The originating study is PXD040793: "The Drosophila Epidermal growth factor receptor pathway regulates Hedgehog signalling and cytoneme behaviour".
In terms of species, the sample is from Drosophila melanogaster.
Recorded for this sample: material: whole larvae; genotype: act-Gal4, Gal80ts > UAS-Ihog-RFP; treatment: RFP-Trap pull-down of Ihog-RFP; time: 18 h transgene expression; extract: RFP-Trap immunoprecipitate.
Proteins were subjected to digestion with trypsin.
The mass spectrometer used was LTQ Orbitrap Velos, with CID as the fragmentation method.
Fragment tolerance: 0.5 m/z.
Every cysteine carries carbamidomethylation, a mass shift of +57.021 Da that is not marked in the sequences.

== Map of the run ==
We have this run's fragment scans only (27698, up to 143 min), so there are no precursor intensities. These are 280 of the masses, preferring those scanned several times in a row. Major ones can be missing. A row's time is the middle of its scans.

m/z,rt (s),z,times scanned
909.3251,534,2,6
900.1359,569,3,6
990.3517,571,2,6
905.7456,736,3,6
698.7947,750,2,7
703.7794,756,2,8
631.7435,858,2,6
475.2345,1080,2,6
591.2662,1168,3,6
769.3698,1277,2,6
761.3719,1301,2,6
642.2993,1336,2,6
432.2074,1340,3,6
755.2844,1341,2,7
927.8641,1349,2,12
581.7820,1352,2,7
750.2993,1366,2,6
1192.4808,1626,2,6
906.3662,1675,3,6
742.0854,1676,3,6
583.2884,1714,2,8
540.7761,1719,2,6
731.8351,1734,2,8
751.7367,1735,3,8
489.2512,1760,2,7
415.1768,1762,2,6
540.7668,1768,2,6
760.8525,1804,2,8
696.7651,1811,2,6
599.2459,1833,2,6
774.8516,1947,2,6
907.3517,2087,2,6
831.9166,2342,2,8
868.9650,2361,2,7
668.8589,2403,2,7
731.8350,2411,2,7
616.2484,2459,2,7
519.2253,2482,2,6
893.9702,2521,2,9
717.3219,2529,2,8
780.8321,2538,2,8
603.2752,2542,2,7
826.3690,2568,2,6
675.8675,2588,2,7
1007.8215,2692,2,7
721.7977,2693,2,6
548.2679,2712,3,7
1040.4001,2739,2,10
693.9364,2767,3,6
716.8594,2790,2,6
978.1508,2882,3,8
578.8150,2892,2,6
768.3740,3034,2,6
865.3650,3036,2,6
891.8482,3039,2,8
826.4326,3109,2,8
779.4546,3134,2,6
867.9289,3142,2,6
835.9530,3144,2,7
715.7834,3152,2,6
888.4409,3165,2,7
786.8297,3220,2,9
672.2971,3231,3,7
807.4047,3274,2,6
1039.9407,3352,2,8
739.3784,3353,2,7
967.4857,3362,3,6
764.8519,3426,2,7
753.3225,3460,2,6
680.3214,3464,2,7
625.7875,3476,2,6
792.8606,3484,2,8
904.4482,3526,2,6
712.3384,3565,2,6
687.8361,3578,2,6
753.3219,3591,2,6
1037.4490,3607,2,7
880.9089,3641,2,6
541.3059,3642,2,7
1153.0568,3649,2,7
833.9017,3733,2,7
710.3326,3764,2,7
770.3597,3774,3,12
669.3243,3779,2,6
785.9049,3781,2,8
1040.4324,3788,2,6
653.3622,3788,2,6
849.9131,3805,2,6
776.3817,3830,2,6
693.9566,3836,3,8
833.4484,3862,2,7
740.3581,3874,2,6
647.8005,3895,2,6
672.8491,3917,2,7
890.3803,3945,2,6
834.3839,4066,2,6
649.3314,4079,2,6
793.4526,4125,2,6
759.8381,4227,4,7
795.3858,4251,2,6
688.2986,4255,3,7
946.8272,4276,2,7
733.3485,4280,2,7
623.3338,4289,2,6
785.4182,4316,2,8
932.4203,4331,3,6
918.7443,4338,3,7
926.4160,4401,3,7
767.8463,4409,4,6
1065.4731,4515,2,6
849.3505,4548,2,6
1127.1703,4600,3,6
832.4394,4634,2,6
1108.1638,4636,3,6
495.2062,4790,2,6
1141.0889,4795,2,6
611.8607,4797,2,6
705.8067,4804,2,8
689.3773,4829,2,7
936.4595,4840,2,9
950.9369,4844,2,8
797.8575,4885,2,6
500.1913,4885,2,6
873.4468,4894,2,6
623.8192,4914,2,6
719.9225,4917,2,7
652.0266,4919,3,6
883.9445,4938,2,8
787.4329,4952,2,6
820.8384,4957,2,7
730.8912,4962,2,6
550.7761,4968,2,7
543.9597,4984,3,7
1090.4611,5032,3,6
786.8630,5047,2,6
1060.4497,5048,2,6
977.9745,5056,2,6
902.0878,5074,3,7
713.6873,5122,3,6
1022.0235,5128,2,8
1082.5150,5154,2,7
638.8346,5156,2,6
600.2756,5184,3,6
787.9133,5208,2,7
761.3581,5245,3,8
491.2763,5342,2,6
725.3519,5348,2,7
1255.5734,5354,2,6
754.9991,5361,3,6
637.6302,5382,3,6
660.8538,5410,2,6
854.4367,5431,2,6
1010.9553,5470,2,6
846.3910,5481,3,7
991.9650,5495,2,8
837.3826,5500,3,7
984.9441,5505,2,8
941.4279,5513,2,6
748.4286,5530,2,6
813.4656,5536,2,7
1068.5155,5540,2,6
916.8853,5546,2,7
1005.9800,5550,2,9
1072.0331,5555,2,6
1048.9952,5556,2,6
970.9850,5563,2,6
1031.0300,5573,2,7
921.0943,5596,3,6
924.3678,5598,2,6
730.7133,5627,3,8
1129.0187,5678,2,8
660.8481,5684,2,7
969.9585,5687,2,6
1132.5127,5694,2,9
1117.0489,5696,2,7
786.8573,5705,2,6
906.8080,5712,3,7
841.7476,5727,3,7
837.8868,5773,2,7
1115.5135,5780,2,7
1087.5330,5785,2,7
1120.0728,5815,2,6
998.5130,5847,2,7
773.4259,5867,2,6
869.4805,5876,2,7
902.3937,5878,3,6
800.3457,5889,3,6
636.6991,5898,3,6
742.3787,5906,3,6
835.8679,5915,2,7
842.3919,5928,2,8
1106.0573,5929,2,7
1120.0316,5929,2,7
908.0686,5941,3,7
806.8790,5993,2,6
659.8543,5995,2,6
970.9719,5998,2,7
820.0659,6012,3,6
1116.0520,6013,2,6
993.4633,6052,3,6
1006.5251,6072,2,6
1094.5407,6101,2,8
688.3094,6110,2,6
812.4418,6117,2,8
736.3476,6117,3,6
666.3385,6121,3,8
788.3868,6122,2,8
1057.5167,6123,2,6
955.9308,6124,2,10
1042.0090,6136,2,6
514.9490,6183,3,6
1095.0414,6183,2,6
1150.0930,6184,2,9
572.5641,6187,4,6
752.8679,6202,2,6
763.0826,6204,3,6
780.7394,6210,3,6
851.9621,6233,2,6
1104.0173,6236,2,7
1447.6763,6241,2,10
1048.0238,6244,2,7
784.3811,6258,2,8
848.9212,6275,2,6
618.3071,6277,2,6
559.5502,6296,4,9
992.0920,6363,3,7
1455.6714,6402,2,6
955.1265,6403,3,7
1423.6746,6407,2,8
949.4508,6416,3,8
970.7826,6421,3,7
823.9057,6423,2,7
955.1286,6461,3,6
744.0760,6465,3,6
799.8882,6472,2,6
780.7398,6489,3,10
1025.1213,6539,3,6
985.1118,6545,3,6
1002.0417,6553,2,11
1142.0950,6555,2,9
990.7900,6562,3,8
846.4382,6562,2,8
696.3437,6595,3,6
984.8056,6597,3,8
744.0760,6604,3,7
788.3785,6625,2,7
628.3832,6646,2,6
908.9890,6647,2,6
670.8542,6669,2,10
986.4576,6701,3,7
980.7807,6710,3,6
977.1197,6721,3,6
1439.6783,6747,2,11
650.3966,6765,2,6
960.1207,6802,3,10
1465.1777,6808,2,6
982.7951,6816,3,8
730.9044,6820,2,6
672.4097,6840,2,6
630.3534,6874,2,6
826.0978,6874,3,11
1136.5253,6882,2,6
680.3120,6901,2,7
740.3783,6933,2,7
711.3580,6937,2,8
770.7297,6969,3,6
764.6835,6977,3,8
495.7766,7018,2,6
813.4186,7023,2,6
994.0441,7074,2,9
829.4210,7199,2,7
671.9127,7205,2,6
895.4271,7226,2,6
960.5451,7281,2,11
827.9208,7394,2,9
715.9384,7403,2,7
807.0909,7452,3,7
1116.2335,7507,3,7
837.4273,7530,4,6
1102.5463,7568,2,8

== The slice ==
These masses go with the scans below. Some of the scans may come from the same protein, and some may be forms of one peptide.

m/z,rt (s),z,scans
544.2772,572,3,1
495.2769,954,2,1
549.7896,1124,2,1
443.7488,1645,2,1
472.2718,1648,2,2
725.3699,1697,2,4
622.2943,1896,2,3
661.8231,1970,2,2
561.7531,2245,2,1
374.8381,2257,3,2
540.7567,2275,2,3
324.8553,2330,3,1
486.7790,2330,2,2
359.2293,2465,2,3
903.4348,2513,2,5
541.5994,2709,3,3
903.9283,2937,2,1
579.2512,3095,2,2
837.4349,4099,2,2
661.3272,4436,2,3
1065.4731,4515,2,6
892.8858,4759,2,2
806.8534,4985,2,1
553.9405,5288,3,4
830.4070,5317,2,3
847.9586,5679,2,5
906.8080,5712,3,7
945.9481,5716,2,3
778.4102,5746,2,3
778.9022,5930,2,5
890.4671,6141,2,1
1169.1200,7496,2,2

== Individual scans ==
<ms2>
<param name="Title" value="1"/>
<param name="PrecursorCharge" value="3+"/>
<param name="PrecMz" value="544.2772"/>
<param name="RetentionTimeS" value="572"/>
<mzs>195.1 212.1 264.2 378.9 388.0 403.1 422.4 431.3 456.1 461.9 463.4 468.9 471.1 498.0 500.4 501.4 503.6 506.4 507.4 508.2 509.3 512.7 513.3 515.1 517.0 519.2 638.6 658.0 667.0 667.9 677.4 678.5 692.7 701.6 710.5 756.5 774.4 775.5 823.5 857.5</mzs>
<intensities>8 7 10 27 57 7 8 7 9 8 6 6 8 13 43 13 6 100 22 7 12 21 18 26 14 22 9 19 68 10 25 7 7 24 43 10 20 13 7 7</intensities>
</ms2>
Rank 1: NPSGTKANSPGTGSTVR
Estimated probability: 99%
Explained peaks: 506.4 [b11++ or y16+++] | 667.0 [y14++] | 388.0 [y8++] | 710.5 [y15++] | 378.9 [y8-H2O++] | 677.4 [y7] | 519.2 [y5] | 774.4 [y8] | 658.0 [y14-H2O++] | 775.5 [y8 M+1] | 638.6 [y13++] | 422.4 [y9-H2O++] | 195.1 [b2-NH3] | 431.3 [y9++] | 678.5 [y7 M+1] | 857.5 [b9] | 212.1 [b2] | 468.9 [b10-H2O++]

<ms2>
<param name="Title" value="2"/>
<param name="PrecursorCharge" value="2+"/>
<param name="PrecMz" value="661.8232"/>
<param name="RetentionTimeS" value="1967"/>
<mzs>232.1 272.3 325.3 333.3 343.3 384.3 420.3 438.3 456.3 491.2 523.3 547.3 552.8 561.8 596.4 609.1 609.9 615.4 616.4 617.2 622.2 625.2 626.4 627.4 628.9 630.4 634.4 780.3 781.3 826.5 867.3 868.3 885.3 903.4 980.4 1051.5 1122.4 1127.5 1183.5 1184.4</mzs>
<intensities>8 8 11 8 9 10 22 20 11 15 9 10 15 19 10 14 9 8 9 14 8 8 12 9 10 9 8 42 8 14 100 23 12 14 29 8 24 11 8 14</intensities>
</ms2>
Rank 1: TVAALSECASTGR
Estimated probability: 99%
Explained peaks: 867.3 [y8] | 780.3 [y7] | 980.4 [y9] | 1122.4 [y11] | 868.3 [y8 M+1] | 420.3 [y4] | 438.3 [b5-H2O] | 561.8 [y11++] | 491.2 [y5] | 903.4 [b9] | 885.3 [b9-H2O] | 456.3 [b5] | 232.1 [y2] | 781.3 [y7 M+1] | 634.4 [y6-NH3] | 1051.5 [y10]

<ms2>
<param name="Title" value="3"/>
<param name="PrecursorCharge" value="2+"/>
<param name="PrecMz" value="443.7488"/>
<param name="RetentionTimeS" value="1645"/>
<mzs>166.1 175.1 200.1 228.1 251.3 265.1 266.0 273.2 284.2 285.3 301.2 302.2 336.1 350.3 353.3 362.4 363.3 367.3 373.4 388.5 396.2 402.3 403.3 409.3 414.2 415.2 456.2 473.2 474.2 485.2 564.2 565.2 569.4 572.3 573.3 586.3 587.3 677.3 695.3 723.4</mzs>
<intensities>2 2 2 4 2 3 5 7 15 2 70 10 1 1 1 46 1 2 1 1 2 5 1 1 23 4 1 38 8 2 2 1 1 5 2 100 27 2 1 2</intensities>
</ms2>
Rank 1: YHLANIR
Estimated probability: 99%
Explained peaks: 586.3 [y5] | 301.2 [b2] | 362.4 [y6++] | 473.2 [y4] | 587.3 [y5 M+1] | 414.2 [b3] | 284.2 [b2-NH3] | 474.2 [y4 M+1] | 273.2 [a2] | 402.3 [y3] | 415.2 [b3 M+1] | 175.1 [y1] | 396.2 [b3-H2O] | 403.3 [y3 M+1]

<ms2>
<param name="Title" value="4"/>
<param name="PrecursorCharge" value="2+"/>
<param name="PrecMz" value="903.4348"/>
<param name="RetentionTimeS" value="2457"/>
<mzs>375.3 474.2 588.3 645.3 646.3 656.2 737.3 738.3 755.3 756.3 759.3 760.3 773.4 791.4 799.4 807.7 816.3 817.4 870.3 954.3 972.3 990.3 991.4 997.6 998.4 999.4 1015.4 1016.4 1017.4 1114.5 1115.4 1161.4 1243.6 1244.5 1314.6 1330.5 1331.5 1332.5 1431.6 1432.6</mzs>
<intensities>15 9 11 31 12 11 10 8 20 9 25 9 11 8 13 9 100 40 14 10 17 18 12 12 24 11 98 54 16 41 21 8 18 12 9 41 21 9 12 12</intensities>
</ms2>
Rank 1: SSTSLSEVQAGNGNVAER
Estimated probability: 99%
Explained peaks: 816.3 [y8] | 1015.4 [y10] | 1016.4 [y10 M+1] | 1330.5 [y13] | 1114.5 [y11] | 817.4 [y8 M+1] | 645.3 [y6] | 759.3 [y7] | 998.4 [y10-NH3] | 1331.5 [y13 M+1] | 1115.4 [y11 M+1] | 1243.6 [y12] | 990.3 [b10] | 375.3 [y3] | 870.3 [y9-NH3] | 991.4 [b10 M+1] | 1244.5 [y12 M+1] | 1432.6 [b15 M+1] | 646.3 [y6 M+1] | 1431.6 [b15] | 588.3 [y5] | 773.4 [b8-H2O] | 999.4 [y10-NH3 M+1] | 760.3 [y7 M+1] | 1314.6 [b14-H2O] | 474.2 [y4] | 1161.4 [b12] | 791.4 [b8]

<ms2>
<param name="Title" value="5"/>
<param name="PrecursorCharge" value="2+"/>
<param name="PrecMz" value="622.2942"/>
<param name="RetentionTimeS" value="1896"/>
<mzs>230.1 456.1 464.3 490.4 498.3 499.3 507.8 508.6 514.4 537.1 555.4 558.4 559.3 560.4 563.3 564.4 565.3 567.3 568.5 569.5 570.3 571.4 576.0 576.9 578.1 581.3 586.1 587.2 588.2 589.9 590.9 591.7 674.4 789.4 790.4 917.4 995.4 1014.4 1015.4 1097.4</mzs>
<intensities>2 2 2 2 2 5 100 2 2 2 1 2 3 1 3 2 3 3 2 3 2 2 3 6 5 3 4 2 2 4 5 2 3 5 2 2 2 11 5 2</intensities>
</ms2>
Rank 1: NDPQDDAEVIK
Estimated probability: 99%
Explained peaks: 507.8 [y9++] | 1014.4 [y9] | 789.4 [y7] | 1015.4 [y9 M+1] | 559.3 [y5] | 565.3 [y10++] | 674.4 [y6] | 917.4 [y8] | 790.4 [y7 M+1] | 1097.4 [b10] | 230.1 [b2] | 560.4 [y5 M+1]

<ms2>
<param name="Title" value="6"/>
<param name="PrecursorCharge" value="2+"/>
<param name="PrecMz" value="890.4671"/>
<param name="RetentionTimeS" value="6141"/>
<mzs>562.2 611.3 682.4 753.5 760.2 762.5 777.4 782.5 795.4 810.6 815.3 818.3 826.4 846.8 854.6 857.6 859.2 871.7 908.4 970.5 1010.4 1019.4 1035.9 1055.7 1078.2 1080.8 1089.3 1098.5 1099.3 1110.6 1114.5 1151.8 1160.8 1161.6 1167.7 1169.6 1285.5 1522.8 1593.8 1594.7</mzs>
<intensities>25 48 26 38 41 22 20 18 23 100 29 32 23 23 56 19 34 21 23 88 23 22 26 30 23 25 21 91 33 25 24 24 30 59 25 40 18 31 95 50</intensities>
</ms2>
Rank 1: DLITNIGSGVGAAPAGGAAPA
Estimated probability: 90%
Explained peaks: 810.6 [y11] | 1593.8 [b19] | 1098.5 [b12] | 970.5 [b10] | 1594.7 [b19 M+1] | 611.3 [y8] | 1169.6 [b13] | 753.5 [y10] | 1099.3 [b12 M+1] | 1522.8 [b18] | 682.4 [y9] | 1110.6 [y15] | 1151.8 [b13-H2O] | 1010.4 [b11-NH3] | 871.7 [b9]

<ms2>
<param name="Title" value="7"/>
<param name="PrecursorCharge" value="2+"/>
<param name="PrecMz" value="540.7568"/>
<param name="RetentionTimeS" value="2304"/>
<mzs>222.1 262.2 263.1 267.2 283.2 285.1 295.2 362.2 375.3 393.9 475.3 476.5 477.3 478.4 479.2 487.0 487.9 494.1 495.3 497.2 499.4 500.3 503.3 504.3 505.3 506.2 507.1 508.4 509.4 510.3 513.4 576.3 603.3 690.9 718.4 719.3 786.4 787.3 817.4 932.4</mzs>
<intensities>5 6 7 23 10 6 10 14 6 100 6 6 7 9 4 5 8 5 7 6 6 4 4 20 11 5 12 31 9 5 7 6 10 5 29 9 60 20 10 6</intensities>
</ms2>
Rank 1: M(+15.99)DVDVEISR isolated at M+1
Estimated probability: 99%
Explained peaks: 718.4 [y6] | 504.3 [y4] | 362.2 [b3] | 603.3 [y5] | 817.4 [y7] | 719.3 [y6 M+1] | 477.3 [b4] | 263.1 [b2] | 375.3 [y3] | 932.4 [y8] | 262.2 [y2] | 576.3 [b5]

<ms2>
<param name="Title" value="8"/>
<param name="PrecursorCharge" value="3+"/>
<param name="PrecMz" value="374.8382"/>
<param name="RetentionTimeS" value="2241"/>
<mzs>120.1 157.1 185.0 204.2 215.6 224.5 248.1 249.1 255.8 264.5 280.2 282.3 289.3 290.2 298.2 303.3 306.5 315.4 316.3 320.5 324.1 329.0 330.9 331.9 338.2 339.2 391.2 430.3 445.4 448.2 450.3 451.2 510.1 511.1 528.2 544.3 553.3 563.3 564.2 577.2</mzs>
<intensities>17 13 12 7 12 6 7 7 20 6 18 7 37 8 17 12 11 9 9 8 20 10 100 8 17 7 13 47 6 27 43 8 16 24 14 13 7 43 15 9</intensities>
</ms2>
Rank 1: QHFDFGTDR
Estimated probability: 95%
Explained peaks: 289.3 [y5-H2O++] | 448.2 [y4] | 255.8 [b4-H2O++] | 338.2 [b5++] | 120.1 [immonium F] | 298.2 [y5++] | 528.2 [b4] | 157.1 [y1-H2O] | 391.2 [y3] | 248.1 [b2-H2O] | 264.5 [b4++] | 224.5 [y4++]

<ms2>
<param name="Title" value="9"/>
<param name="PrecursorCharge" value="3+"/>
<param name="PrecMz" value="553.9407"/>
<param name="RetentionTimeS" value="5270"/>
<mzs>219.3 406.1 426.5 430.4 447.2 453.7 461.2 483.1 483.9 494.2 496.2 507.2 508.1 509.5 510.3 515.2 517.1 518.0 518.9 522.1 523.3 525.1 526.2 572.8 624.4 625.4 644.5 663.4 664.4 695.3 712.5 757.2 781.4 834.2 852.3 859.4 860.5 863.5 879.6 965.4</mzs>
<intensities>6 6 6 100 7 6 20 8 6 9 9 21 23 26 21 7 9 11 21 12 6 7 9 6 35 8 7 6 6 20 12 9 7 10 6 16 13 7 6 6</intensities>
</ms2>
Rank 1: EATACTFALAYGSAVK
Estimated probability: 90%
Explained peaks: 624.4 [y6] | 518.9 [b10++] | 695.3 [y7] | 461.2 [y5] | 834.2 [b8-H2O] | 483.1 [b9++] | 625.4 [y6 M+1] | 515.2 [b5-H2O] | 644.5 [y12++] | 781.4 [b7] | 879.6 [y9] | 965.4 [b9] | 663.4 [b13-H2O++] | 852.3 [b8]

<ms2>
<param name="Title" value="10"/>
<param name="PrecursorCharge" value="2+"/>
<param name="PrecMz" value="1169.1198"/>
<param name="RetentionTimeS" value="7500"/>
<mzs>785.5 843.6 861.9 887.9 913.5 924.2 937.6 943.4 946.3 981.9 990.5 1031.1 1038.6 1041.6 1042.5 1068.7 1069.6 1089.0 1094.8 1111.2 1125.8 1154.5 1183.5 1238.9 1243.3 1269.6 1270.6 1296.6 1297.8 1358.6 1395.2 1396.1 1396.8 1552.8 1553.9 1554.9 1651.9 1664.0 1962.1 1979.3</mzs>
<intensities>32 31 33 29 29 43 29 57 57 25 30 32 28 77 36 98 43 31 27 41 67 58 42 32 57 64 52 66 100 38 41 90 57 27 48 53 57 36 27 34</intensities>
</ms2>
Rank 1: EVLDSLGEVVNNPSVVANAAVLQ
Estimated probability: 90%
Explained peaks: 1068.7 [y11] | 1396.1 [y14] | 1041.6 [b10] | 1296.6 [y13] | 1269.6 [b12] | 1651.9 [b16] | 1270.6 [b12 M+1] | 1069.6 [y11 M+1] | 1042.5 [b10 M+1] | 785.5 [y8] | 843.6 [b8] | 1962.1 [b20-NH3] | 1552.8 [b15]

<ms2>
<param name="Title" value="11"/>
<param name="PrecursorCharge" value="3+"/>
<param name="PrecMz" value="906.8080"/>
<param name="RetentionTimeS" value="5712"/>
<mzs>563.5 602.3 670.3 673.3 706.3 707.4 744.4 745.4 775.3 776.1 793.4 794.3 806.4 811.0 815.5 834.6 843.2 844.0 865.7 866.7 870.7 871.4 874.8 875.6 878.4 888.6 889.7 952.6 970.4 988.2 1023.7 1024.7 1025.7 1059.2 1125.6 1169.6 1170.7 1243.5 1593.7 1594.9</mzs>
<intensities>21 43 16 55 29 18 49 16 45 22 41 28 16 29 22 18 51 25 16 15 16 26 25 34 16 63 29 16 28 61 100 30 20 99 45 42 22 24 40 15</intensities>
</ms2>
Compared with scan 6, the neutral mass is about 938.48 Da heavier. Recurring here: scan 6's b9, b10 and b19.
Rank 1: DLITNIGSGVGAAPAGGAAPAAAAAAPAAESK
Estimated probability: 90%
Explained peaks: 1023.7 [b25++] | 1059.2 [b26++] | 988.2 [b24++] | 673.3 [y7] | 744.4 [y8] | 1125.6 [y13] | 775.3 [y19++] | 602.3 [y6] | 1169.6 [b13 or b29-H2O++] | 1593.7 [b19] | 811.0 [y20++] | 970.4 [b10] | 871.4 [b9] | 874.8 [y22++] | 1243.5 [b30++] | 815.5 [y9] | 563.5 [y13++] | 745.4 [y8 M+1] | 670.3 [b6] | 952.6 [b23++]

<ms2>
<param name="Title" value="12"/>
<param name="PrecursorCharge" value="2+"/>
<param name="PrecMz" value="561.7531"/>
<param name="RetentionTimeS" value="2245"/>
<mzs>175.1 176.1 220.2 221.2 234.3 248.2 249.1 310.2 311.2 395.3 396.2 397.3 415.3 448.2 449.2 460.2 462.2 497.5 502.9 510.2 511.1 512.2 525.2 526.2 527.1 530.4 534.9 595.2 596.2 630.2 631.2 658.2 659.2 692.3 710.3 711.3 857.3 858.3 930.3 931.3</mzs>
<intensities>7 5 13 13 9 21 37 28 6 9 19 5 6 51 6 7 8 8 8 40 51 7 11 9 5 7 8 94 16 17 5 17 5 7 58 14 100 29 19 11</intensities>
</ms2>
Rank 1: QHFDFGTDR
Estimated probability: 99%
Explained peaks: 857.3 [y7] | 595.2 [y5] | 710.3 [y6] | 448.2 [y4] | 511.1 [b4-NH3] | 510.2 [b4-H2O] | 249.1 [b2-NH3] | 858.3 [y7 M+1] | 248.2 [b2-H2O] | 396.2 [b3-NH3] | 930.3 [b8-H2O] | 658.2 [b5-NH3] | 596.2 [y5 M+1] | 711.3 [y6 M+1] | 395.3 [b3-H2O] | 497.5 [y8++] | 175.1 [y1] | 512.2 [b4-NH3 M+1] | 692.3 [y6-H2O] | 449.2 [y4 M+1] | 397.3 [b3-NH3 M+1] | 659.2 [b5-NH3 M+1]

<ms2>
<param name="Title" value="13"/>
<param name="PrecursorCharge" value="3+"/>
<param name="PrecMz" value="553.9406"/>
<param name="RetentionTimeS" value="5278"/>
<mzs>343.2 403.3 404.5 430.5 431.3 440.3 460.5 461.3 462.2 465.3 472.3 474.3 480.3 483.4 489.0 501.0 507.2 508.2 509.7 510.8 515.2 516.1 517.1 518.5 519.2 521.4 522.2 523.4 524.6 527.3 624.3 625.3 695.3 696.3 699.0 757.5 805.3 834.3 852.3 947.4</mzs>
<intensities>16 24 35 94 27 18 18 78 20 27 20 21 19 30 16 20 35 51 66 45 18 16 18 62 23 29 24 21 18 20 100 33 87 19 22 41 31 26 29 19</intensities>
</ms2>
Same precursor as scan 9 and at about the same time. The peaks in common include that scan's b8, b9++, y5, y6 and y7.
Rank 1: EATACTFALAYGSAVK
Estimated probability: 90%
Explained peaks: 624.3 [y6] | 695.3 [y7] | 461.3 [y5] | 509.7 [b10-H2O++] | 757.5 [b15++] | 404.5 [y8++ or y4] | 625.3 [y6 M+1] | 483.4 [b9++] | 852.3 [b8] | 834.3 [b8-H2O] | 699.0 [b14-H2O++] | 474.3 [b9-H2O++] | 462.2 [y5 M+1] | 947.4 [b9-H2O] | 696.3 [y7 M+1] | 515.2 [b5-H2O] | 440.3 [y9++]

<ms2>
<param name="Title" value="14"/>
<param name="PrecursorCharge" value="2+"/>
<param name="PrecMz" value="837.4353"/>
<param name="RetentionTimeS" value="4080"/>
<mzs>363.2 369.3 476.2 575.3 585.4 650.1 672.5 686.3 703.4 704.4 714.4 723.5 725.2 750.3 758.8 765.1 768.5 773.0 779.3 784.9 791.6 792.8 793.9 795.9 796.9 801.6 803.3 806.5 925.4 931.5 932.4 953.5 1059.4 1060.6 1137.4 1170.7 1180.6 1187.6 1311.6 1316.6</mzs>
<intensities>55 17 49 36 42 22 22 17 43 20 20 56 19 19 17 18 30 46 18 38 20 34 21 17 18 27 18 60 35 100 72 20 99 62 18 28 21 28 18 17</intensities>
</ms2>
Rank 1: EVEEQKVEQVLSEK
Estimated probability: 99%
Explained peaks: 931.5 [y8] | 1059.4 [y9] | 932.4 [y8 M+1] | 1060.6 [y9 M+1] | 723.5 [y12++] | 363.2 [y3] | 476.2 [y4] | 773.0 [y13++] | 703.4 [y6] | 575.3 [y5] | 1187.6 [y10] | 1180.6 [b10-H2O] | 704.4 [y6 M+1] | 953.5 [b8-H2O] | 714.4 [y12-H2O++] | 725.2 [b6-H2O] | 1311.6 [b11] | 686.3 [y6-NH3] | 1316.6 [y11]

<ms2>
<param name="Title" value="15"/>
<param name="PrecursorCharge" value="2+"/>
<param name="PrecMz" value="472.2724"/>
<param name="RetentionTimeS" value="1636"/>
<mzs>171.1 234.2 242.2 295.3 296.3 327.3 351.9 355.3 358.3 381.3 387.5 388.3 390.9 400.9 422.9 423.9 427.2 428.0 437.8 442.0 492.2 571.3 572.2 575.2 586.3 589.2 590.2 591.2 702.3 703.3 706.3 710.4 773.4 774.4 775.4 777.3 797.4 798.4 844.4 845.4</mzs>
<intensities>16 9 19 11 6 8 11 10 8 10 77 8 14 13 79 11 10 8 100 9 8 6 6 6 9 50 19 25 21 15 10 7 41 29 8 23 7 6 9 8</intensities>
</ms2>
Rank 1: VAALHAFSK
Estimated probability: 99%
Explained peaks: 422.9 [y8++] | 387.5 [y7++] | 589.2 [y5] | 773.4 [y7] | 702.3 [y6] | 242.2 [b3] | 590.2 [y5 M+1] | 171.1 [b2] | 351.9 [y6++] | 295.3 [y5++] | 381.3 [y3] | 355.3 [b4] | 844.4 [y8] | 234.2 [y2] | 327.3 [a4] | 492.2 [b5] | 710.4 [b7] | 797.4 [b8] | 571.3 [y5-H2O]

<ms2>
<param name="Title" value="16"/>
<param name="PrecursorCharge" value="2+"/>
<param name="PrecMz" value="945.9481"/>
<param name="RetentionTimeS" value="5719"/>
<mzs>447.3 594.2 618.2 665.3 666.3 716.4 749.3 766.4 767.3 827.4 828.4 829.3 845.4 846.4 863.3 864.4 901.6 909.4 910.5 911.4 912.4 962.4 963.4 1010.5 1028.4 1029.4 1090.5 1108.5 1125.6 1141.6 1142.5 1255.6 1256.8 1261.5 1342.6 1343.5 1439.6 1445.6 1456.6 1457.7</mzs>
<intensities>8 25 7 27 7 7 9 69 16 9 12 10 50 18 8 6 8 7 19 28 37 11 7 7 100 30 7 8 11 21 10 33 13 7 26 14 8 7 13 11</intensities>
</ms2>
Rank 1: EFSANSNLVYTAFNGEK
Estimated probability: 99%
Explained peaks: 1028.4 [y9] | 766.4 [y7] | 845.4 [b8-H2O] | 912.4 [y8-NH3] | 1255.6 [y11] | 1029.4 [y9 M+1] | 911.4 [y8-H2O] | 665.3 [y6] | 1342.6 [y12] | 594.2 [y5] | 1141.6 [y10] | 846.4 [b8-H2O M+1] | 767.3 [y7 M+1] | 1343.5 [y12 M+1] | 1456.6 [y13] | 1256.8 [y11 M+1] | 962.4 [b9] | 1457.7 [y13 M+1] | 1125.6 [b10] | 1142.5 [y10 M+1] | 749.3 [y7-NH3] | 1439.6 [y13-NH3] | 863.3 [b8] | 1108.5 [b10-NH3] | 447.3 [y4] | 963.4 [b9 M+1] | 618.2 [b6-H2O] | 1010.5 [y9-H2O] | 666.3 [y6 M+1]

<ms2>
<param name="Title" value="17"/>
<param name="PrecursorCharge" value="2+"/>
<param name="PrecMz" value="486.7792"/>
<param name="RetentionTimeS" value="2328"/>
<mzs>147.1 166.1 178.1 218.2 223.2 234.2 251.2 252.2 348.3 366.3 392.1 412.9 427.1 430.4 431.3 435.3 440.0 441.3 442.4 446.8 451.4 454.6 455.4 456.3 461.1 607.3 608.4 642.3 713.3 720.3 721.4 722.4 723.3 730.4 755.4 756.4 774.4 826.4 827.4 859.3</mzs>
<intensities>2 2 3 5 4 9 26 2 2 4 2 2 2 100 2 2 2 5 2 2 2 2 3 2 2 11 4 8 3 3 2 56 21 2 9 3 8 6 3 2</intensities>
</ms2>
Rank 1: LHDYLIAK
Estimated probability: 99%
Explained peaks: 430.4 [y7++] | 722.4 [y6] | 251.2 [b2] | 723.3 [y6 M+1] | 607.3 [y5] | 234.2 [b2-NH3] | 755.4 [b6] | 642.3 [b5] | 826.4 [b7] | 218.2 [y2] | 608.4 [y5 M+1] | 366.3 [b3] | 827.4 [b7 M+1] | 756.4 [b6 M+1] | 859.3 [y7] | 348.3 [b3-H2O] | 147.1 [y1]

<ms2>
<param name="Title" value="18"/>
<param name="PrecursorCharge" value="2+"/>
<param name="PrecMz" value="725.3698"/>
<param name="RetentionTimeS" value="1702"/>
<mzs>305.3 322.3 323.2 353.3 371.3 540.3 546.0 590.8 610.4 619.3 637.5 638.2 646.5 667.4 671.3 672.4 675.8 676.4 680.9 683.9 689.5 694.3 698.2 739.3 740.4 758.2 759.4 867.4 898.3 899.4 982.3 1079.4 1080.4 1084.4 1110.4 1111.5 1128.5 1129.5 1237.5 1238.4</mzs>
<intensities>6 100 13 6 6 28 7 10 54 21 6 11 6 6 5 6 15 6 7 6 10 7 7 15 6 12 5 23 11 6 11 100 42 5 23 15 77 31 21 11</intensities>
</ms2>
Rank 1: VIGTPDKTNSDFR
Estimated probability: 99%
Explained peaks: 322.3 [y2] | 1079.4 [y9] | 1128.5 [b11] | 610.4 [y11-H2O++] | 1080.4 [y9 M+1] | 1129.5 [b11 M+1] | 540.3 [y9++] | 867.4 [y7] | 1110.4 [b11-H2O] | 619.3 [y11++] | 1237.5 [y11] | 739.3 [y6] | 1111.5 [b11-H2O M+1] | 675.8 [y12++] | 898.3 [a9] | 982.3 [y8] | 1238.4 [y11 M+1] | 638.2 [y5] | 590.8 [y10++] | 694.3 [b7-NH3] | 371.3 [b4] | 740.4 [y6 M+1]

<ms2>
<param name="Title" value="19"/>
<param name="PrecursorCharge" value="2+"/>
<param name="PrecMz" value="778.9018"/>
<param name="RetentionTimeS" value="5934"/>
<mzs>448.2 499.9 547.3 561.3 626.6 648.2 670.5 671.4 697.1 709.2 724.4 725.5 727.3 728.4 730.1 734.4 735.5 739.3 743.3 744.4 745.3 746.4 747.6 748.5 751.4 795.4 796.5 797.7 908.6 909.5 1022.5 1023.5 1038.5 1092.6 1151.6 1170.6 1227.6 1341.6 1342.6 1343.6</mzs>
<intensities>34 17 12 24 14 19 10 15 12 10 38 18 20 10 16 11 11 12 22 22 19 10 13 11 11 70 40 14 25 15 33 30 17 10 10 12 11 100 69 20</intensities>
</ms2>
Rank 1: SQNGFN(+0.98)IAYITTVK
Estimated probability: 50%
Next best: SQN(+0.98)GFNIAYITTVK 15%
The fragments leave the site open.
Explained peaks for the leading candidate: 1341.6 [y12] | 795.4 [y7] | 1342.6 [y12 M+1] | 796.5 [y7 M+1] | 724.4 [y6] | 448.2 [y4] | 1023.5 [y9] | 908.6 [y8] | 561.3 [y5] | 725.5 [y6 M+1] | 909.5 [y8 M+1] | 671.4 [y12++] | 1170.6 [y10] | 735.5 [y13++] | 1227.6 [y11] | 1092.6 [b10-NH3]

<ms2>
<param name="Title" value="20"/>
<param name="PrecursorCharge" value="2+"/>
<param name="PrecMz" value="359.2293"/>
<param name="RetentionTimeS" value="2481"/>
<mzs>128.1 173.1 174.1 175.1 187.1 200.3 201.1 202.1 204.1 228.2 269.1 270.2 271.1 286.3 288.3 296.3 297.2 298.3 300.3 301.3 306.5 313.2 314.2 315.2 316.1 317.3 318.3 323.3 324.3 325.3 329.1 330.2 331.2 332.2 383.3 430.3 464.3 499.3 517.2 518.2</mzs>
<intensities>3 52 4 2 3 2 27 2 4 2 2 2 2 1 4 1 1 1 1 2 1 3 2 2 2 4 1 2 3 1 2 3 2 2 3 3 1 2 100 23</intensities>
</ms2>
Rank 1: SISLIGK
Estimated probability: 99%
Explained peaks: 517.2 [y5] | 173.1 [a2] | 201.1 [b2] | 518.2 [y5 M+1] | 317.3 [y3] | 288.3 [b3] | 204.1 [y2] | 430.3 [y4] | 187.1 [y2-NH3] | 383.3 [b4-H2O] | 270.2 [b3-H2O]

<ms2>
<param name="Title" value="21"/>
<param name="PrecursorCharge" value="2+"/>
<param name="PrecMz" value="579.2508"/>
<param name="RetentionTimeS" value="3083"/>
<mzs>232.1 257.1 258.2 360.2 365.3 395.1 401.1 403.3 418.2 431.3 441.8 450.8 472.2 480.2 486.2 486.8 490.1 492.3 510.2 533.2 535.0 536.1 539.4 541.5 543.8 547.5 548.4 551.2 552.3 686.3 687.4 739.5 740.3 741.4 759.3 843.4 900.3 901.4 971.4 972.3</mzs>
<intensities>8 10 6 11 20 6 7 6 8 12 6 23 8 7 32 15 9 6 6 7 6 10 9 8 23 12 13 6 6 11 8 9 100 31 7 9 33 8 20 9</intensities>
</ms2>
Rank 1: ADACYPDFAK
Estimated probability: 98%
Explained peaks: 740.3 [y6] | 900.3 [y7] | 486.2 [y8++] | 741.4 [y6 M+1] | 450.8 [y7++] | 543.8 [y9++] | 365.3 [y3] | 971.4 [y8] | 972.3 [y8 M+1] | 418.2 [b4] | 901.4 [y7 M+1] | 401.1 [b4-NH3] | 480.2 [y4] | 441.8 [y7-H2O++]

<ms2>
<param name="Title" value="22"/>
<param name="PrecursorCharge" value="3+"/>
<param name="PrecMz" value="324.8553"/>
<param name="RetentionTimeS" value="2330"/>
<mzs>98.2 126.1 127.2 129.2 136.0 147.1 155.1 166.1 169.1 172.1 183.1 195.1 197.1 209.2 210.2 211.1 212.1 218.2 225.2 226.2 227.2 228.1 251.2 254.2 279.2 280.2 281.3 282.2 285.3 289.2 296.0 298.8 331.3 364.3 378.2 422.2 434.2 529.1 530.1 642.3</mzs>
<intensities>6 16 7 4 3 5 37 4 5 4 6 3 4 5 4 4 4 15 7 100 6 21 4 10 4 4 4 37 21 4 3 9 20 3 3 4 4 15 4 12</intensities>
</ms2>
Same neutral mass as scan 17, at another charge and at about the same time. Recurring here: scan 17's b2, b5, y1 and y2.
Rank 1: LHDYLIAK
Estimated probability: 95%
Explained peaks: 331.3 [y3] | 126.1 [b2++] | 529.1 [b4] | 218.2 [y2] | 642.3 [b5] | 147.1 [y1] | 251.2 [b2] | 530.1 [b4 M+1] | 136.0 [immonium Y] | 378.2 [b6++]

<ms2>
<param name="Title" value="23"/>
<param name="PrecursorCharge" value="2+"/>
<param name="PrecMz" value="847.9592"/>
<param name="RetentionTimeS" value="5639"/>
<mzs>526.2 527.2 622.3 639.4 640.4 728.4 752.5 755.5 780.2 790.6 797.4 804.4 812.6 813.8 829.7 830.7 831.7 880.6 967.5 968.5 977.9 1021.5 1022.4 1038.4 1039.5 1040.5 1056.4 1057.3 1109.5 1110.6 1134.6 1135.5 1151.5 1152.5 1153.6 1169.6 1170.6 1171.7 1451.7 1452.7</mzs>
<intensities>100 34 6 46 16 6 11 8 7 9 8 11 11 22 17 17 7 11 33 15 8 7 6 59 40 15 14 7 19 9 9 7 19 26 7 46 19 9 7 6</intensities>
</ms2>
Rank 1: ETLNQAASQLLPNAPK
Estimated probability: 99%
Explained peaks: 526.2 [y5] | 1038.4 [y10] | 1169.6 [b11] | 639.4 [y6] | 1039.5 [y10 M+1] | 527.2 [y5 M+1] | 967.5 [y9] | 1152.5 [b11-NH3] | 1109.5 [y11] | 1151.5 [b11-H2O] | 1170.6 [b11 M+1] | 968.5 [y9 M+1] | 1056.4 [b10] | 752.5 [y7] | 880.6 [y8] | 1110.6 [y11 M+1] | 797.4 [b8-H2O] | 1153.6 [b11-NH3 M+1] | 1057.3 [b10 M+1] | 1021.5 [y10-NH3] | 1451.7 [b14] | 728.4 [b7] | 1452.7 [b14 M+1] | 622.3 [y6-NH3]

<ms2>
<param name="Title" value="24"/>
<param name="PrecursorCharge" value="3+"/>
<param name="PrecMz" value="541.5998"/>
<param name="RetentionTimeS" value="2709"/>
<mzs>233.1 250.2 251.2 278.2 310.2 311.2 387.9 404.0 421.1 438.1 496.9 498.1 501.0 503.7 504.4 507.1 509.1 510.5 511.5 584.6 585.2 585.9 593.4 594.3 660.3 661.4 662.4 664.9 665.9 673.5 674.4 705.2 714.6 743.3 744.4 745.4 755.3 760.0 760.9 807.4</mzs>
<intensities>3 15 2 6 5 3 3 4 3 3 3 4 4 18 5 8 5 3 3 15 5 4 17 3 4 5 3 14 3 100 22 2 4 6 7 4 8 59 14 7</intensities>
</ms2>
Rank 1: NYCQGPEIDAISKK
Estimated probability: 90%
Explained peaks: 673.5 [y12++] | 503.7 [y13+++] | 593.4 [y11++] | 250.2 [a2] | 584.6 [y11-H2O++] | 755.3 [y13++] | 278.2 [b2] | 661.4 [y6] | 501.0 [y9++] | 438.1 [b3] | 387.9 [y7++] | 421.1 [b3-NH3]

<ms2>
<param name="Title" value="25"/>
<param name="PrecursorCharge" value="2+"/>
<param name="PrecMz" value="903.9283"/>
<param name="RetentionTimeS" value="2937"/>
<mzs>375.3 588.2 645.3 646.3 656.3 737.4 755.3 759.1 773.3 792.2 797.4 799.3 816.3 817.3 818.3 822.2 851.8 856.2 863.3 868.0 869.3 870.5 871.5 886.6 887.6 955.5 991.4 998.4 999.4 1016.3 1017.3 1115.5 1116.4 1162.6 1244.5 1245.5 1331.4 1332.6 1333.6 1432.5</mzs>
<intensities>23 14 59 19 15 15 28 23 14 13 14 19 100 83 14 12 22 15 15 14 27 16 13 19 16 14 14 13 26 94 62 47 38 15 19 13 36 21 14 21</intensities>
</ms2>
Against scan 4, this peptide measures about 0.99 Da heavier. Shared peaks include that scan's y3, y5, y6, y7 and y8.
Rank 1: SSTSLSEVQ(+0.98)AGNGNVAER
Estimated probability: 98%
Explained peaks: 816.3 [y8] | 1016.3 [y10] | 1017.3 [y10 M+1] | 645.3 [y6] | 1115.5 [y11] | 1116.4 [y11 M+1] | 1331.4 [y13] | 869.3 [y9-H2O] | 999.4 [y10-NH3] | 375.3 [y3] | 759.1 [y7] | 1432.5 [b15] | 1332.6 [y13 M+1] | 1244.5 [y12] | 646.3 [y6 M+1] | 799.3 [y8-NH3] | 870.5 [y9-H2O M+1] | 1162.6 [b12] | 773.3 [b8-H2O] | 991.4 [b10] | 588.2 [y5] | 998.4 [y10-H2O] | 1245.5 [y12 M+1]

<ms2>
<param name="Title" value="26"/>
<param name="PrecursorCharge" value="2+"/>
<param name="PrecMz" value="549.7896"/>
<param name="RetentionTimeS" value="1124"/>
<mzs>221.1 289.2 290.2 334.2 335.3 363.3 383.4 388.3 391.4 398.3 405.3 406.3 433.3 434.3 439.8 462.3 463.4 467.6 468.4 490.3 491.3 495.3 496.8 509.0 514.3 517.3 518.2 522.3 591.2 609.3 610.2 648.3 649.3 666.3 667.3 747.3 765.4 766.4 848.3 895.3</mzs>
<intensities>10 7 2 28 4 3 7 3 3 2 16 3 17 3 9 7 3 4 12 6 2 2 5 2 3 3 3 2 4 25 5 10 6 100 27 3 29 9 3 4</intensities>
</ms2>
Rank 1: YGLVGPNGHGK
Estimated probability: 99%
Explained peaks: 666.3 [y7] | 765.4 [y8] | 334.2 [b3] | 667.3 [y7 M+1] | 609.3 [y6] | 433.3 [b4] | 405.3 [a4] | 468.4 [y10++] | 221.1 [b2] | 648.3 [y7-H2O] | 439.8 [y9++] | 766.4 [y8 M+1] | 462.3 [a5] | 383.4 [y8++] | 490.3 [b5] | 610.2 [y6 M+1] | 895.3 [b9] | 434.3 [b4 M+1] | 747.3 [y8-H2O] | 491.3 [b5 M+1] | 398.3 [y4]

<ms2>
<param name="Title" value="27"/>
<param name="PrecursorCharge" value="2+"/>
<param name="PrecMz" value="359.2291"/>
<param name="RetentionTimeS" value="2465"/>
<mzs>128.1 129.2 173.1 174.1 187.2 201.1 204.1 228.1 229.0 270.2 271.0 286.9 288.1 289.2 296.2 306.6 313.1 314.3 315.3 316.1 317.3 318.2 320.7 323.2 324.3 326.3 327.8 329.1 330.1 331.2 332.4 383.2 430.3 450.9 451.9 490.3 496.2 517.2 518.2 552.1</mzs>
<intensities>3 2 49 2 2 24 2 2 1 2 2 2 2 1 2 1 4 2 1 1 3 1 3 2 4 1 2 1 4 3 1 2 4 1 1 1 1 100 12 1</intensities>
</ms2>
Same precursor as scan 20 and at about the same time. Recurring here: that scan's b2, b3, y2, y3, y4 and y5.
Rank 1: SISLIGK
Estimated probability: 99%
Explained peaks: 517.2 [y5] | 173.1 [a2] | 201.1 [b2] | 518.2 [y5 M+1] | 430.3 [y4] | 317.3 [y3] | 288.1 [b3] | 204.1 [y2]

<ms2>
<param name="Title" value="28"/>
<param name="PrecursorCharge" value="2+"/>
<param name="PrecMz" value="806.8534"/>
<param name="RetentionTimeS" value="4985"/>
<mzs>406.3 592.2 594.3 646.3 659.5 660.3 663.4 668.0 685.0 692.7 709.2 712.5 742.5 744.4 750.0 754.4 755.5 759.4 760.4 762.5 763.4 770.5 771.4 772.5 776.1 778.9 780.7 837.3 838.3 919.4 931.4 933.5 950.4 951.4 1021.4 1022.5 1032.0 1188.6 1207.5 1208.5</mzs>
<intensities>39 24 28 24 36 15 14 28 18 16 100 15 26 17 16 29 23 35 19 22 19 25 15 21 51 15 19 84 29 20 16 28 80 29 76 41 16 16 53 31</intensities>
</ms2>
Rank 1: NYQWALQDCVCR
Estimated probability: 99%
Explained peaks: 709.2 [y5] | 837.3 [y6] | 950.4 [y7] | 1021.4 [y8] | 1207.5 [y9] | 1022.5 [y8 M+1] | 406.3 [b3] | 1208.5 [y9 M+1] | 951.4 [y7 M+1] | 838.3 [y6 M+1] | 594.3 [y4] | 646.3 [b5-NH3] | 592.2 [b4] | 750.0 [y11++] | 663.4 [b5]

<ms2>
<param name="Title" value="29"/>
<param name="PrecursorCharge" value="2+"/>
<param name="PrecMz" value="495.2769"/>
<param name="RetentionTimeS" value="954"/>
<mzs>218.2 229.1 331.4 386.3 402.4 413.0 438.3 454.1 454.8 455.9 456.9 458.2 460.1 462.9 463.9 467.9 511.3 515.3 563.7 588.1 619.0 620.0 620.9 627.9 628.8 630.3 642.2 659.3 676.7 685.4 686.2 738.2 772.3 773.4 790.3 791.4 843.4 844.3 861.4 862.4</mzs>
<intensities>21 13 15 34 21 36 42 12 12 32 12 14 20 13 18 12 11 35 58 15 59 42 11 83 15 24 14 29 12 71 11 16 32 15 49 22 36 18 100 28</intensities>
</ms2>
Rank 1: KACDIALAK
Estimated probability: 99%
Explained peaks: 861.4 [y8] | 790.3 [y7] | 843.4 [b8] | 515.3 [y5] | 772.3 [b7] | 659.3 [b6] | 862.4 [y8 M+1] | 630.3 [y6] | 791.4 [y7 M+1] | 402.4 [y4] | 218.2 [y2] | 844.3 [b8 M+1] | 773.4 [b7 M+1] | 588.1 [b5] | 331.4 [y3] | 642.2 [b6-NH3] | 458.2 [b4-NH3]

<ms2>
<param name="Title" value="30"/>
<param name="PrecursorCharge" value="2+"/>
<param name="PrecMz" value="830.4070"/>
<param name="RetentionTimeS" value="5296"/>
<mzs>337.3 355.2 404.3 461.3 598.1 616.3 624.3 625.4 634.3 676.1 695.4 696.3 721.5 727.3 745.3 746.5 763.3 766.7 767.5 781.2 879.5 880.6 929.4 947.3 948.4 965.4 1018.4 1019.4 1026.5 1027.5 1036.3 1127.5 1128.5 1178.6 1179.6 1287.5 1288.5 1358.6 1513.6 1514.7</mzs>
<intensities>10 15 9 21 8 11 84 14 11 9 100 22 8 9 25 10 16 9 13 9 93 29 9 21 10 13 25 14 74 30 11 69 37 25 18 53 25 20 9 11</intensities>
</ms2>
The same neutral mass as scan 13, in a different charge state and at about the same time. Recurring here: that scan's y5, y6 and y7.
Rank 1: EATACTFALAYGSAVK
Estimated probability: 99%
Explained peaks: 695.4 [y7] | 879.5 [y9] | 624.3 [y6] | 1026.5 [y10] | 1127.5 [y11] | 1287.5 [y12] | 1128.5 [y11 M+1] | 1027.5 [y10 M+1] | 880.6 [y9 M+1] | 1288.5 [y12 M+1] | 1018.4 [b10-H2O] | 696.3 [y7 M+1] | 947.3 [b9-H2O] | 461.3 [y5] | 1358.6 [y13] | 763.3 [b7-H2O] | 355.2 [b4-H2O] | 1019.4 [b10-H2O M+1] | 625.4 [y6 M+1] | 965.4 [b9] | 1036.3 [b10] | 616.3 [b6-H2O] | 634.3 [b6] | 948.4 [b9-H2O M+1] | 404.3 [y4] | 1513.6 [b15] | 781.2 [b7] | 721.5 [y14-H2O++]

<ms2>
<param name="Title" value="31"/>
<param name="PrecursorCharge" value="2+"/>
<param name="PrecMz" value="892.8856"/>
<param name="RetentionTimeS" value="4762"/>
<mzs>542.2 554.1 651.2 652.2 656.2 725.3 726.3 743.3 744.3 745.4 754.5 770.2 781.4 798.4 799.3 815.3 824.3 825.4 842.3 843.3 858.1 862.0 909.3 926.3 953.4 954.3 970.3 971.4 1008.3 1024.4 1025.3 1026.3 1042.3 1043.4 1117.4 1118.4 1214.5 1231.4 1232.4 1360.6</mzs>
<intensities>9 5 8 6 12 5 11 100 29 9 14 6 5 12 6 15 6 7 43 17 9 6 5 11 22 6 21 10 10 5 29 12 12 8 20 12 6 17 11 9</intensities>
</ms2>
Rank 1: YNFENFQVSNSNNAH
Estimated probability: 99%
Explained peaks: 743.3 [y7] | 842.3 [y8] | 744.3 [y7 M+1] | 1025.3 [b8-NH3] | 953.4 [y9-NH3] | 970.3 [y9] | 1117.4 [y10] | 843.3 [y8 M+1] | 1231.4 [y11] | 815.3 [b6] | 754.5 [y13++] | 798.4 [b6-NH3] | 1042.3 [b8] | 656.2 [y6] | 1026.3 [b8-NH3 M+1] | 1118.4 [y10 M+1] | 926.3 [b7-NH3] | 726.3 [y7-NH3] | 1232.4 [y11 M+1] | 971.4 [y9 M+1] | 542.2 [y5] | 1360.6 [y12] | 1043.4 [b8 M+1] | 651.2 [b5-NH3] | 825.4 [y8-NH3] | 954.3 [y9-NH3 M+1] | 824.3 [y8-H2O] | 1214.5 [y11-NH3] | 799.3 [b6-NH3 M+1] | 1024.4 [b8-H2O] | 554.1 [b4] | 725.3 [y7-H2O]

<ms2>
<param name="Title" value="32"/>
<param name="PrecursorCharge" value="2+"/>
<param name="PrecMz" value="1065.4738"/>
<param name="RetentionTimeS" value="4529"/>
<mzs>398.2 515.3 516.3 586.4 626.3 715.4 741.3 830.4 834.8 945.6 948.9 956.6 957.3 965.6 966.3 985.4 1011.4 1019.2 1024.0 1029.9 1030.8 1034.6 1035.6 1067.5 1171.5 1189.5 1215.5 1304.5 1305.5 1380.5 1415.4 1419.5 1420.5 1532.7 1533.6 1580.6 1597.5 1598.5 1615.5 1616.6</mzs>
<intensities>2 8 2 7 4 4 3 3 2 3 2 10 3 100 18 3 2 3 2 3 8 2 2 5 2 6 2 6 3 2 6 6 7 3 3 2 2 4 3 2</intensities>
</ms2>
Rank 1: SLPANDLDDEDDDEAPLASK
Estimated probability: 99%
Explained peaks: 965.6 [y18++] | 956.6 [y18-H2O++] | 515.3 [y5] | 586.4 [y6] | 1420.5 [y13 M+1] | 1189.5 [y11] | 1419.5 [y13] | 1304.5 [y12] | 1415.4 [b13] | 1598.5 [b15-NH3] | 715.4 [y7] | 1305.5 [y12 M+1] | 830.4 [y8] | 1615.5 [b15] | 1532.7 [y14] | 1533.6 [y14 M+1] | 1597.5 [b15-H2O] | 516.3 [y5 M+1] | 1171.5 [y11-H2O] | 1616.6 [b15 M+1]

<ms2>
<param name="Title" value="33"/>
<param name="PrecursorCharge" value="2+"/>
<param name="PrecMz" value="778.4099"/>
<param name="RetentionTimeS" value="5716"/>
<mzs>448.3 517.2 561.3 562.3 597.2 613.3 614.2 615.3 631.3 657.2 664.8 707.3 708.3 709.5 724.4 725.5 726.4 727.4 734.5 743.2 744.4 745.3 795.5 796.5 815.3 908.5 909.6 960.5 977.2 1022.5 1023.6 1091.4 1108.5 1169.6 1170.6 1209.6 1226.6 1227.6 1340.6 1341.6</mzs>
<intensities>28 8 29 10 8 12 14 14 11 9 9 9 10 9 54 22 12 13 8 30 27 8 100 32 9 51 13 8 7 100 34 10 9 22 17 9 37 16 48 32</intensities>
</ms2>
Rank 1: SQNGFNIAYITTVK
Estimated probability: 99%
Explained peaks: 1022.5 [y9] | 795.5 [y7] | 724.4 [y6] | 908.5 [y8] | 1340.6 [y12] | 1226.6 [y11] | 1023.6 [y9 M+1] | 796.5 [y7 M+1] | 1341.6 [y12 M+1] | 561.3 [y5] | 448.3 [y4] | 1169.6 [y10] | 725.5 [y6 M+1] | 1170.6 [y10 M+1] | 1227.6 [y11 M+1] | 909.6 [y8 M+1] | 631.3 [b6-NH3] | 1091.4 [b10-NH3] | 562.3 [y5 M+1] | 1108.5 [b10] | 1209.6 [b11] | 815.3 [b8-NH3] | 707.3 [y6-NH3] | 517.2 [b5-NH3]

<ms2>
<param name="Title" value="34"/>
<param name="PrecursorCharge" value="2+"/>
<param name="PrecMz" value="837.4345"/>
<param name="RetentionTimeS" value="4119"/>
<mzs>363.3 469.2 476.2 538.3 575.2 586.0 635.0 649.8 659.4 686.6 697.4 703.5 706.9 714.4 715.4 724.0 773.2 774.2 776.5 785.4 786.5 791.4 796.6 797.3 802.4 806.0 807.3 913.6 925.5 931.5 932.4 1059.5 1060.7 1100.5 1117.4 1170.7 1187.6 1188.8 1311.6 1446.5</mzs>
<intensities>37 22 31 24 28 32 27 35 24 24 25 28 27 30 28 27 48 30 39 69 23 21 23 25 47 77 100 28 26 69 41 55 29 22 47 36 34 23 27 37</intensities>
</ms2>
Same precursor as scan 14. Shared peaks include scan 14's y3, y4, y5, y6, y8, y9, y10 and y13++.
Rank 1: EVEEQKVEQVLSEK
Estimated probability: 98%
Explained peaks: 931.5 [y8] | 1059.5 [y9] | 773.2 [y13++] | 932.4 [y8 M+1] | 363.3 [y3] | 1187.6 [y10] | 476.2 [y4] | 1060.7 [y9 M+1] | 575.2 [y5] | 703.5 [y6] | 913.6 [y8-H2O] | 1311.6 [b11] | 1188.8 [y10 M+1] | 469.2 [b4-H2O]

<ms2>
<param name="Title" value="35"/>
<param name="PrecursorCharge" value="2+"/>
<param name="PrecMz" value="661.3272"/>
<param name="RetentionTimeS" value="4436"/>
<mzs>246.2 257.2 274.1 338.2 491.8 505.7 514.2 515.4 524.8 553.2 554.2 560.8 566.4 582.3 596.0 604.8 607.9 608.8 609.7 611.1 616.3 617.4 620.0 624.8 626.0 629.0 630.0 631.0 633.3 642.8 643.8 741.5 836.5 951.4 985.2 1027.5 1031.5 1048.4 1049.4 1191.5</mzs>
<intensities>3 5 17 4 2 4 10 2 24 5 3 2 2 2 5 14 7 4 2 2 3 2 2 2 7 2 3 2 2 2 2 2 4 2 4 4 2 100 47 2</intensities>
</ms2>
Rank 1: LCPDGLLYNEK
Estimated probability: 99%
Explained peaks: 1048.4 [y9] | 1049.4 [y9 M+1] | 524.8 [y9++] | 274.1 [b2] | 604.8 [y10++] | 553.2 [y4] | 836.5 [y7] | 246.2 [a2] | 1191.5 [y10-NH3] | 1031.5 [y9-NH3]

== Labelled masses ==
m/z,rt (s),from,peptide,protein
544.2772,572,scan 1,NPSGTKANSPGTGSTVR,apolpp
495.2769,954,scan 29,KACDIALAK,apolpp
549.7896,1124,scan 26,YGLVGPNGHGK,ATP-binding cassette sub-family F member 1 (Q9VYW4)
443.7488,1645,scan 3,YHLANIR,apolpp
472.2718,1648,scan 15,VAALHAFSK,apolpp
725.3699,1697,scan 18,VIGTPDKTNSDFR,apolpp
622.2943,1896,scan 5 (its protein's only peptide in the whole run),NDPQDDAEVIK,vir-1 (rests on one peptide)
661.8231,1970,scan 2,TVAALSECASTGR,apolpp
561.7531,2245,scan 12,QHFDFGTDR,apolpp
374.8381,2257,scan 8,QHFDFGTDR,apolpp
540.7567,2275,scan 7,M(+15.99)DVDVEISR isolated at M+1,apolpp
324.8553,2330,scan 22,LHDYLIAK,apolpp
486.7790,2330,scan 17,LHDYLIAK,apolpp
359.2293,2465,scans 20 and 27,SISLIGK,apolpp
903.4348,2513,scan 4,SSTSLSEVQAGNGNVAER,apolpp
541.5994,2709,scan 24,NYCQGPEIDAISKK,apolpp
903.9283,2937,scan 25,SSTSLSEVQ(+0.98)AGNGNVAER,apolpp
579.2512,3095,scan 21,ADACYPDFAK,propanoyl-CoA C-acyltransferase (Q9VJ44)
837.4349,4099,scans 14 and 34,EVEEQKVEQVLSEK,ATP-binding cassette sub-family F member 1 (Q9VYW4)
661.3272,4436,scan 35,LCPDGLLYNEK,obst-E
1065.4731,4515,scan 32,SLPANDLDDEDDDEAPLASK,ATP-binding cassette sub-family F member 1 (Q9VYW4)
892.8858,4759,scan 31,YNFENFQVSNSNNAH,apolpp
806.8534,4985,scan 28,NYQWALQDCVCR,Sgs5
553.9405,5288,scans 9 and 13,EATACTFALAYGSAVK,apolpp
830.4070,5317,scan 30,EATACTFALAYGSAVK,apolpp
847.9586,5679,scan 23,ETLNQAASQLLPNAPK,apolpp
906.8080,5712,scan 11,DLITNIGSGVGAAPAGGAAPAAAAAAPAAESK,RpLP1
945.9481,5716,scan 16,EFSANSNLVYTAFNGEK,apolpp
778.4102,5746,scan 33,SQNGFNIAYITTVK,apolpp
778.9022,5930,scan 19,SQNGFN(+0.98)IAYITTVK (uncertain),"apolpp, if the peptide is right"
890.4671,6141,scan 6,DLITNIGSGVGAAPAGGAAPA,RpLP1
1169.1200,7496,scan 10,EVLDSLGEVVNNPSVVANAAVLQ,ATP-binding cassette sub-family F member 1 (Q9VYW4)

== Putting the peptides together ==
- Scans 1, 2, 3, 4, 7, 8, 9, 12, 13, 15, 16, 17, 18, 20, 22, 23, 24, 25, 27, 29, 30, 31 and 33: 17 peptides of Apolipophorins (apolpp, Q9V496). These scans cover residues 267-283, 401-416, 433-446, 482-494, 500-508, 588-594, 952-969, 1126-1140, 1271-1279, 1378-1390, 1578-1584, 1594-1610, 2005-2013, 2253-2266, 2679-2686, 2992-3000 and 3007-3022 of its 3351 residues. Scan 19 may belong here too.
- Scans 6 and 11: 2 peptides of Large ribosomal subunit protein P1 (RpLP1, P08570). These scans cover residues 58-89 of its 112 residues.
- Scans 10, 14, 26, 32 and 34: 4 peptides of ATP-binding cassette sub-family F member 1 (Dmel\CG1703, Q9VYW4). These scans cover residues 102-121, 232-245, 380-390 and 879-901 of its 901 residues.